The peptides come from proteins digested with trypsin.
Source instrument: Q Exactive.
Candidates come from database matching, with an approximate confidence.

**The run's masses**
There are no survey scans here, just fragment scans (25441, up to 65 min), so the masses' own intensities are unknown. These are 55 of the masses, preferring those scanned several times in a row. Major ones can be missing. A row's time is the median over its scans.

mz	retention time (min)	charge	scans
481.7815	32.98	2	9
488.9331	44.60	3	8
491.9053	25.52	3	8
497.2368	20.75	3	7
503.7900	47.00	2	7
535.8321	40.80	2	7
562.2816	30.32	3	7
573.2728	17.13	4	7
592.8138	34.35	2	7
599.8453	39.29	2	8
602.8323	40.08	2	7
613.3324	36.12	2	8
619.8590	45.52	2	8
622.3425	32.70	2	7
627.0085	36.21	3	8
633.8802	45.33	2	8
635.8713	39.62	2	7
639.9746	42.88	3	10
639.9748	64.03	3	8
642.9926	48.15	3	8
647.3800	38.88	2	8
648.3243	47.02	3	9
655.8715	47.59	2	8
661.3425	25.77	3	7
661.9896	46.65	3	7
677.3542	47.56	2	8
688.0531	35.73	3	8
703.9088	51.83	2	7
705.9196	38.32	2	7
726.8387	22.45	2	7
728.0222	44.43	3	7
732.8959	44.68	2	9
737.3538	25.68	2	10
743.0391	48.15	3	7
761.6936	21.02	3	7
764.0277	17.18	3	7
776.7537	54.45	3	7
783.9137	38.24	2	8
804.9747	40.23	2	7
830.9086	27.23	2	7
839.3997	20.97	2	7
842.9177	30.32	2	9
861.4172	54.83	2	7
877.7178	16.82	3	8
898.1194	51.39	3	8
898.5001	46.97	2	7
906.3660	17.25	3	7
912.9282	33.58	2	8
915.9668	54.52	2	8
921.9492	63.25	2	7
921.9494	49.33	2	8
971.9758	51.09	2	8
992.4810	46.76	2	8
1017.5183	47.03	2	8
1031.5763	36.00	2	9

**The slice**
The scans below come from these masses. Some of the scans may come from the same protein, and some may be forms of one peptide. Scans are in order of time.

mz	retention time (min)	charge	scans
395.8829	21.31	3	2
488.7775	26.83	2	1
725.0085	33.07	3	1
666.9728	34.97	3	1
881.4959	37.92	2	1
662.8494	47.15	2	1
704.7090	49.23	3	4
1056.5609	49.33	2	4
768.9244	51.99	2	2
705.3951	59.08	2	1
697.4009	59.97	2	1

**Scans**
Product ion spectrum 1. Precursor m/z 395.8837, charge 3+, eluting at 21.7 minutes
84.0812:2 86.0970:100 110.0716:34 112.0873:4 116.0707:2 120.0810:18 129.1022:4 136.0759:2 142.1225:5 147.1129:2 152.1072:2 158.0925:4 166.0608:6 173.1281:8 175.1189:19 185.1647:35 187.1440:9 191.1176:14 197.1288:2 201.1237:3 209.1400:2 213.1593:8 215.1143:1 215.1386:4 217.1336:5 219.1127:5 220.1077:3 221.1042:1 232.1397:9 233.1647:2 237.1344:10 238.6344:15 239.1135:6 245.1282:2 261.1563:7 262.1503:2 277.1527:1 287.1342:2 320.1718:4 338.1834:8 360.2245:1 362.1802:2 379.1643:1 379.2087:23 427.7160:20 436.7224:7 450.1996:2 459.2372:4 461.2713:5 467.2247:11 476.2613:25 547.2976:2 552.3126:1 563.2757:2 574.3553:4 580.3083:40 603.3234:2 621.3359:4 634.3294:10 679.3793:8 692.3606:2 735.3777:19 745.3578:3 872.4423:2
Proposed sequence: LTVHTSAPFGR - confident
Explained peaks:
  175.12 y(1)
  232.14 y(2)
  379.21 y(3)
  476.26 y(4)
  238.63 y(4)^2
  547.30 y(5)
  634.33 y(6)
  735.38 y(7)
  872.44 y(8)
  436.72 y(8)^2
  215.14 b(2)
  552.31 b(5)
  158.09 y(1)-NH3
  215.11 y(2)-NH3
  362.18 y(3)-NH3
  459.24 y(4)-NH3
  427.72 y(8)-H2O^2
  197.13 b(2)-H2O
  217.13 b(4)-H2O^2
  621.34 b(6)-H2O
  187.14 a(2)
  173.13 int. TV-CO
  201.12 int. TV
  209.14 int. VH-CO
  221.10 int. HT-H2O
  237.13 int. VH
  239.11 int. HT
  245.13 int. PF
  320.17 int. TVH-H2O
  338.18 int. TVH
  86.10 immonium L/I
  110.07 immonium H
  112.09 immonium R-NH3
  120.08 immonium F

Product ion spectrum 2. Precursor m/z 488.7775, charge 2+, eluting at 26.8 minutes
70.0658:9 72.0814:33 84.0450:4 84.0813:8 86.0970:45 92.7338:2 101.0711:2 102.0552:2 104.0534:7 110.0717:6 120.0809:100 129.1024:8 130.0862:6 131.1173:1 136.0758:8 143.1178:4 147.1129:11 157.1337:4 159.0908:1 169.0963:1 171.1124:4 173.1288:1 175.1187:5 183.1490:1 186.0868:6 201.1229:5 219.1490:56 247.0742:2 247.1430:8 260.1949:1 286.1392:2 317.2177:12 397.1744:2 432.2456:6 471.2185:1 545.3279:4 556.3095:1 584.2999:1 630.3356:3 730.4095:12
Proposed sequence: FVGQLDGLK - confident
Explained peaks:
  147.11 y(1)
  260.19 y(2)
  317.22 y(3)
  432.25 y(4)
  545.33 y(5)
  730.41 y(7)
  247.14 b(2)
  129.10 y(1)-H2O
  130.09 y(1)-NH3
  219.15 a(2)
  143.12 int. GL-CO
  171.11 int. GL
  186.09 int. GQ
  286.14 int. LDG
  72.08 immonium V
  84.05 immonium Q-NH3
  84.08 immonium K-NH3
  86.10 immonium L/I
  101.07 immonium Q
  120.08 immonium F

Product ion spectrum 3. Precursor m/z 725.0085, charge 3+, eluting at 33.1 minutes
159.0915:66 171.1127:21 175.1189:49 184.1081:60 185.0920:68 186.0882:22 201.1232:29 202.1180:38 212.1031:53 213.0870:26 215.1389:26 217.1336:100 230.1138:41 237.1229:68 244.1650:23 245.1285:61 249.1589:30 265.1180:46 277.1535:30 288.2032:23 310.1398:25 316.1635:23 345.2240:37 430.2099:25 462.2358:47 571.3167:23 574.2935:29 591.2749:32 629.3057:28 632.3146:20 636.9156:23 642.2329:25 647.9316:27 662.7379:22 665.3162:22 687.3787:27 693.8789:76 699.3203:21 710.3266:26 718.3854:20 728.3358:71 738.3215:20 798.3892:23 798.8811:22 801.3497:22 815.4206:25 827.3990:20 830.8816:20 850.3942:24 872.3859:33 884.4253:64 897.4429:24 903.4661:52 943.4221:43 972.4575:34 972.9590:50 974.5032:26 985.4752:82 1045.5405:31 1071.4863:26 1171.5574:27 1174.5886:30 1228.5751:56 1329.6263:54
Proposed sequence: QTPFANGQTGWTGVHEWEK - confident
Explained peaks:
  462.24 y(3)
  591.27 y(4)
  728.34 y(5)
  827.40 y(6)
  884.43 y(7)
  985.48 y(8)
  1171.56 y(9)
  1228.58 y(10)
  1329.63 y(11)
  665.32 y(11)^2
  850.39 y(15)^2
  972.46 y(17)^2
  230.11 b(2)
  710.33 y(5)-H2O
  212.10 b(2)-H2O
  213.09 b(2)-NH3
  310.14 b(3)-NH3
  202.12 a(2)
  316.16 int. PFA
  430.21 int. PFAN
  159.09 immonium W
  972.96 y(17)^2 isotope

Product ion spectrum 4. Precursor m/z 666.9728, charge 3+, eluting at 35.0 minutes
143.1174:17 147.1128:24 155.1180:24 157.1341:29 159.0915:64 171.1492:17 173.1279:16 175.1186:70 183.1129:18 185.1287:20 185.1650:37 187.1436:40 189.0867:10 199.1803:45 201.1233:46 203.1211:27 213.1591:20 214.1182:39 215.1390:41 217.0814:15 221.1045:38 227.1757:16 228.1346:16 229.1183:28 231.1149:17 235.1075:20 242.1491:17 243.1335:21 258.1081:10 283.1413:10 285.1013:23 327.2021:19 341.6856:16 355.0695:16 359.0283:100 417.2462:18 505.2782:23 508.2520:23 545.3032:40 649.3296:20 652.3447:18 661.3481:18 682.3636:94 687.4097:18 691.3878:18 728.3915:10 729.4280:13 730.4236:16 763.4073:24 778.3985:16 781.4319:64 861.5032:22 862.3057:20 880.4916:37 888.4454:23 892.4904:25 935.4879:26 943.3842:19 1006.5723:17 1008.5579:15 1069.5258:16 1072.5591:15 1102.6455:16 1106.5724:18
Proposed sequence: M(ox)HDFEDAEQVVHQLER - confident
Explained peaks:
  175.12 y(1)
  417.25 y(3)
  545.30 y(4)
  682.36 y(5)
  341.69 y(5)^2
  781.43 y(6)
  880.49 y(7)
  1008.56 y(8)
  285.10 b(2)
  862.31 b(7)
  221.10 b(2)-CH4SO
  327.20 int. QVV
  508.25 int. HQLE

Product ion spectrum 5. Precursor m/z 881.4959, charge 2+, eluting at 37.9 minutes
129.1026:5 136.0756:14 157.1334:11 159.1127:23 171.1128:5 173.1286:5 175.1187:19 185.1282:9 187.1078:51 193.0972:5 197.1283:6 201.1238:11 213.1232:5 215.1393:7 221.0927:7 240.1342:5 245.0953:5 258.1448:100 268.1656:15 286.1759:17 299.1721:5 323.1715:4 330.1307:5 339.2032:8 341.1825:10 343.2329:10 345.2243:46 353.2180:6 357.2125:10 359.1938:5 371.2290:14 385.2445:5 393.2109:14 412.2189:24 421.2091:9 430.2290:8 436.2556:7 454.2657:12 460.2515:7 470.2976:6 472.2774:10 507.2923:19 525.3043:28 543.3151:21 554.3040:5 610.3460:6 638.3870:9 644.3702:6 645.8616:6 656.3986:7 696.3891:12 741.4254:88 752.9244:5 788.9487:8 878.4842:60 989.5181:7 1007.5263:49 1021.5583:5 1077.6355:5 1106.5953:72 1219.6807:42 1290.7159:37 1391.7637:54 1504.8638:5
Proposed sequence: none found

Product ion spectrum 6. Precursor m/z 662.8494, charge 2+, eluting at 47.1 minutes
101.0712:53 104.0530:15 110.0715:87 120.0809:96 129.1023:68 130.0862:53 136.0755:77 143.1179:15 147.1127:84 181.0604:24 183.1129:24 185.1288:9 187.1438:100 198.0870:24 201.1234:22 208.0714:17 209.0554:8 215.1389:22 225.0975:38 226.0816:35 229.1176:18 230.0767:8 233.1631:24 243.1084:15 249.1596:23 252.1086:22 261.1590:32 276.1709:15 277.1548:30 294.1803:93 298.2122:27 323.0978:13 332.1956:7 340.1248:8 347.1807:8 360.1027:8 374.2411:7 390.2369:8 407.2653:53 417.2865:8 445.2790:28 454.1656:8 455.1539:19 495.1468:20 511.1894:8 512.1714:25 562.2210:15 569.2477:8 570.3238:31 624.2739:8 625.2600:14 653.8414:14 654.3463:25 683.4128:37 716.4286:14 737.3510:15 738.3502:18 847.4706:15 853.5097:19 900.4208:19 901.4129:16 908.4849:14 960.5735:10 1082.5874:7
Proposed sequence: QNNDGILYLFK - confident
Explained peaks:
  147.11 y(1)
  294.18 y(2)
  407.27 y(3)
  570.32 y(4)
  683.41 y(5)
  853.51 y(7)
  1082.59 y(9)
  243.11 b(2)
  129.10 y(1)-H2O
  130.09 y(1)-NH3
  276.17 y(2)-H2O
  277.15 y(2)-NH3
  390.24 y(3)-NH3
  225.10 b(2)-H2O
  226.08 b(2)-NH3
  340.12 b(3)-NH3
  454.17 b(4)-H2O
  455.15 b(4)-NH3
  511.19 b(5)-H2O
  512.17 b(5)-NH3
  624.27 b(6)-H2O
  625.26 b(6)-NH3
  737.35 b(7)-H2O
  900.42 b(8)-H2O
  901.41 b(8)-NH3
  101.07 a(1)
  653.84 parent-H2O^2
  230.08 int. ND
  233.16 int. LF-CO
  261.16 int. LF
  120.08 immonium F
  136.08 immonium Y

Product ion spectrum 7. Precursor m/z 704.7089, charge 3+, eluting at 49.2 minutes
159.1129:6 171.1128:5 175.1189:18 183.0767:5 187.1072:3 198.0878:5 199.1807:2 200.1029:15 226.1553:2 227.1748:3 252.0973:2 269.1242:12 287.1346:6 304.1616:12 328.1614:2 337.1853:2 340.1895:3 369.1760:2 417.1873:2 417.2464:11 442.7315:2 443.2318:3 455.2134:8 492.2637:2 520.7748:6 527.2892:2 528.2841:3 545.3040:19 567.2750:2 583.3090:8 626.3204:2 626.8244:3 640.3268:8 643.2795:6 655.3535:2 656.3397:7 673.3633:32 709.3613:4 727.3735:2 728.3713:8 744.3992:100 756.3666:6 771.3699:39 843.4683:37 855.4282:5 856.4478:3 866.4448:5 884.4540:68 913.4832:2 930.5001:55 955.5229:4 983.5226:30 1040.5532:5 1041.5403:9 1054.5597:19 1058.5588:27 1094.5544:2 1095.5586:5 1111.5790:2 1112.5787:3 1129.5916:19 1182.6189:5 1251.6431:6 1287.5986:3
Proposed sequence: KPELDGMLVAQSVAQQLER - confident
Explained peaks:
  175.12 y(1)
  304.16 y(2)
  417.25 y(3)
  545.30 y(4)
  673.36 y(5)
  337.19 y(5)^2
  744.40 y(6)
  843.47 y(7)
  930.50 y(8)
  1058.56 y(9)
  1129.59 y(10)
  226.16 b(2)
  583.31 b(5)
  640.33 b(6)
  771.37 b(7)
  884.45 b(8)
  442.73 b(8)^2
  983.52 b(9)
  492.26 b(9)^2
  1054.56 b(10)
  1182.62 b(11)
  287.13 y(2)-NH3
  527.29 y(4)-H2O
  655.35 y(5)-H2O
  656.34 y(5)-NH3
  727.37 y(6)-NH3
  1040.55 y(9)-H2O
  1041.54 y(9)-NH3
  520.77 y(9)-H2O^2
  1111.58 y(10)-H2O
  1112.58 y(10)-NH3
  866.44 b(8)-H2O
  1251.64 b(12)-H2O
  626.32 b(12)-H2O^2
  955.52 a(9)
  159.11 int. SV-CO
  171.11 int. VA
  187.11 int. SV
  200.10 int. AQ
  328.16 int. AQQ
  340.19 int. PEL
  455.21 int. PELD
  643.28 int. PELDGM
  626.82 b(12)-H2O^2 isotope

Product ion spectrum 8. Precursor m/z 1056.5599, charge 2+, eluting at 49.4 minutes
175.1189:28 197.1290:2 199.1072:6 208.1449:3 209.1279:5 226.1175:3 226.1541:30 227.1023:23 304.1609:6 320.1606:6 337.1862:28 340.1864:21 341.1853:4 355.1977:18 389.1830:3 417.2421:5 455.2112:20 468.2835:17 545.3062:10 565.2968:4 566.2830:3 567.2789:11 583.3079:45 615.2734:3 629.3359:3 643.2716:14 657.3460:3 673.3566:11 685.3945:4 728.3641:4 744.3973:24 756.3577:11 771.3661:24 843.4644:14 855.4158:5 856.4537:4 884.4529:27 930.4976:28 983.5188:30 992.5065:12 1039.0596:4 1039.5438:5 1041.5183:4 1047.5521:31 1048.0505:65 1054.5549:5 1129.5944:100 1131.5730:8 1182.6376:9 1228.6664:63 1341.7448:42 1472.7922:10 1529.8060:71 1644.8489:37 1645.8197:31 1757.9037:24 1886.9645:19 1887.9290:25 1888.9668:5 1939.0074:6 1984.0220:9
Same neutral mass as scan 7, at another charge and at about the same time. Recurring here: that scan's y(2), y(3), y(4), y(5), y(6), y(7), y(8) and y(10).
Proposed sequence: KPELDGMLVAQSVAQQLER - confident
Explained peaks:
  175.12 y(1)
  304.16 y(2)
  417.24 y(3)
  545.31 y(4)
  673.36 y(5)
  744.40 y(6)
  843.46 y(7)
  930.50 y(8)
  1129.59 y(10)
  565.30 y(10)^2
  1228.67 y(11)
  1341.74 y(12)
  1472.79 y(13)
  1529.81 y(14)
  1644.85 y(15)
  1757.90 y(16)
  1886.96 y(17)
  1984.02 y(18)
  992.51 y(18)^2
  226.15 b(2)
  355.20 b(3)
  468.28 b(4)
  583.31 b(5)
  771.37 b(7)
  884.45 b(8)
  983.52 b(9)
  1054.55 b(10)
  1041.52 y(9)-NH3
  208.14 b(2)-H2O
  209.13 b(2)-NH3
  337.19 b(3)-H2O
  566.28 b(5)-NH3
  856.45 a(8)
  1047.55 parent-H2O^2
  1048.05 parent-NH3^2
  199.11 int. PE-CO
  227.10 int. PE
  340.19 int. PEL
  455.21 int. PELD
  643.27 int. PELDGM

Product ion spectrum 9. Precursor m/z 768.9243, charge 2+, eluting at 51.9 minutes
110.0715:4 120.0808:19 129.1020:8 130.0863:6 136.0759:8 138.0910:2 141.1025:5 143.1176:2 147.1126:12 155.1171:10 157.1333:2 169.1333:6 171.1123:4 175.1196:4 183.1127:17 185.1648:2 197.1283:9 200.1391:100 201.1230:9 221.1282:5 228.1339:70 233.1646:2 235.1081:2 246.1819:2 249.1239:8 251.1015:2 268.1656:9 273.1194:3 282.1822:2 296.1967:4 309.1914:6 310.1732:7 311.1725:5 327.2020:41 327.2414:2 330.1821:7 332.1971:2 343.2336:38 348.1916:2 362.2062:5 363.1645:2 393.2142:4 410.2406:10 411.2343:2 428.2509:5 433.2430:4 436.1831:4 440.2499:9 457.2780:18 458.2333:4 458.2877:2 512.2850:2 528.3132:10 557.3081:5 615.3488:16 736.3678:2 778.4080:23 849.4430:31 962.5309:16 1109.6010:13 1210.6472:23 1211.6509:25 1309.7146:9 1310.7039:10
Proposed sequence: NLVTFLAYSANPVK - confident
Explained peaks:
  147.11 y(1)
  246.18 y(2)
  343.23 y(3)
  457.28 y(4)
  528.31 y(5)
  615.35 y(6)
  778.41 y(7)
  849.44 y(8)
  962.53 y(9)
  1109.60 y(10)
  1210.65 y(11)
  1309.71 y(12)
  228.13 b(2)
  327.20 b(3)
  428.25 b(4)
  129.10 y(1)-H2O
  130.09 y(1)-NH3
  440.25 y(4)-NH3
  309.19 b(3)-H2O
  310.17 b(3)-NH3
  410.24 b(4)-H2O
  557.31 b(5)-H2O
  200.14 a(2)
  169.13 int. PV-CO
  183.11 int. VT-H2O
  197.13 int. PV
  201.12 int. VT
  221.13 int. TF-CO
  235.11 int. AY
  249.12 int. TF
  251.10 int. YS
  273.12 int. SAN
  311.17 int. NPV
  330.18 int. VTF-H2O
  332.20 int. FLA
  348.19 int. VTF
  362.21 int. TFL
  433.24 int. TFLA
  436.18 int. YSAN
  120.08 immonium F
  136.08 immonium Y
  1211.65 y(11) isotope

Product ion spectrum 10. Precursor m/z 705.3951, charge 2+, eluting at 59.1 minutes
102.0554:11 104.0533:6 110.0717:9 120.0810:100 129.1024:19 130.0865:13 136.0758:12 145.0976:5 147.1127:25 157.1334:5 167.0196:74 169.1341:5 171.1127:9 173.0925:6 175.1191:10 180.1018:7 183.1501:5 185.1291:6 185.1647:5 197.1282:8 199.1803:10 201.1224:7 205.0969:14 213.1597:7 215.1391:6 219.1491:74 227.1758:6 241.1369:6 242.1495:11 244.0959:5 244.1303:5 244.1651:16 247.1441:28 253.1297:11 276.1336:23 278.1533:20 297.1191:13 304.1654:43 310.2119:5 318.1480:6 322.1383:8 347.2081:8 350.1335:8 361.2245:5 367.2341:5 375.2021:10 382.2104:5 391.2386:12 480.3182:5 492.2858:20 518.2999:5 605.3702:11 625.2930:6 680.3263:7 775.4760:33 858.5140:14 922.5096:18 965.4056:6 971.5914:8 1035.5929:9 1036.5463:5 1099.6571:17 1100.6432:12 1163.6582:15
Proposed sequence: VFGALM(ox)GLLTLMK - confident
Explained peaks:
  147.11 y(1)
  278.15 y(2)
  391.24 y(3)
  492.29 y(4)
  605.37 y(5)
  775.48 y(7)
  922.51 y(8)
  1035.59 y(9)
  518.30 y(9)^2
  1163.66 y(11)
  247.14 b(2)
  304.17 b(3)
  375.20 b(4)
  129.10 y(1)-H2O
  130.09 y(1)-NH3
  858.51 y(8)-CH4SO
  971.59 y(9)-CH4SO
  1099.66 y(11)-CH4SO
  219.15 a(2)
  347.21 a(4)
  157.13 int. AL-CO
  171.11 int. GL
  185.13 int. AL
  197.13 int. LT-H2O
  199.18 int. LL-CO
  205.10 int. FG
  215.14 int. LT
  227.18 int. LL
  242.15 int. GAL
  276.13 int. FGA
  318.15 int. LM(ox)G
  104.05 immonium M
  120.08 immonium F

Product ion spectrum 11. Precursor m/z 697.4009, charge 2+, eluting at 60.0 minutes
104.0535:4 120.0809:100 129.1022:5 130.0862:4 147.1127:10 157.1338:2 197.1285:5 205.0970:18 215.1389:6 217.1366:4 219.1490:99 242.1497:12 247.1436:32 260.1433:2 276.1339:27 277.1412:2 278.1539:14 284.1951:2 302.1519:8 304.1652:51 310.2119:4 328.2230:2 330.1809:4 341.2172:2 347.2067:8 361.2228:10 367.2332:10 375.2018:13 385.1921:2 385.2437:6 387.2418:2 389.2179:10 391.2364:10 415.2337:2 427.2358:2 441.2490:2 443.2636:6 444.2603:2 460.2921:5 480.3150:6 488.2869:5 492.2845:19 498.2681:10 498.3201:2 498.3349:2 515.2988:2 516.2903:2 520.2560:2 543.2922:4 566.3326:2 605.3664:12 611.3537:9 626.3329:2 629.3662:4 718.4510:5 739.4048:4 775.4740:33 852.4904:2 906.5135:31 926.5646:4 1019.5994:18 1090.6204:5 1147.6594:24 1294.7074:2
Against scan 10, the neutral mass is about 15.99 Da lighter. The peaks in common include scan 10's b(3), b(4), y(1), y(2), y(3), y(4), y(5) and y(7). Shifted by that mass: scan 10's y(8) to 906.51, y(9) to 1019.60, y(11) to 1147.66.
Proposed sequence: VFGALMGLLTLMK - confident
Explained peaks:
  147.11 y(1)
  278.15 y(2)
  391.24 y(3)
  492.28 y(4)
  605.37 y(5)
  718.45 y(6)
  775.47 y(7)
  906.51 y(8)
  1019.60 y(9)
  1147.66 y(11)
  247.14 b(2)
  304.17 b(3)
  375.20 b(4)
  488.29 b(5)
  129.10 y(1)-H2O
  130.09 y(1)-NH3
  260.14 y(2)-H2O
  219.15 a(2)
  347.21 a(4)
  460.29 a(5)
  197.13 int. LT-H2O
  205.10 int. FG
  215.14 int. LT
  242.15 int. GAL
  276.13 int. FGA
  284.20 int. GLL
  302.15 int. LMG
  310.21 int. LLT-H2O
  328.22 int. LLT
  385.24 int. GLLT
  389.22 int. FGAL
  415.23 int. LMGL
  104.05 immonium M
  120.08 immonium F

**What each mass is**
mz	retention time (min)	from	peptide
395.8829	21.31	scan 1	LTVHTSAPFGR
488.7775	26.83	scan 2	FVGQLDGLK
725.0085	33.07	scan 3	QTPFANGQTGWTGVHEWEK
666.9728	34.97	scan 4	M(ox)HDFEDAEQVVHQLER
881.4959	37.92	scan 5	unassigned
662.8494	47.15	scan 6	QNNDGILYLFK
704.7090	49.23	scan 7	KPELDGMLVAQSVAQQLER
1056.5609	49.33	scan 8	KPELDGMLVAQSVAQQLER
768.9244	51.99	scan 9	NLVTFLAYSANPVK
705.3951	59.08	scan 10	VFGALM(ox)GLLTLMK
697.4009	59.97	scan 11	VFGALMGLLTLMK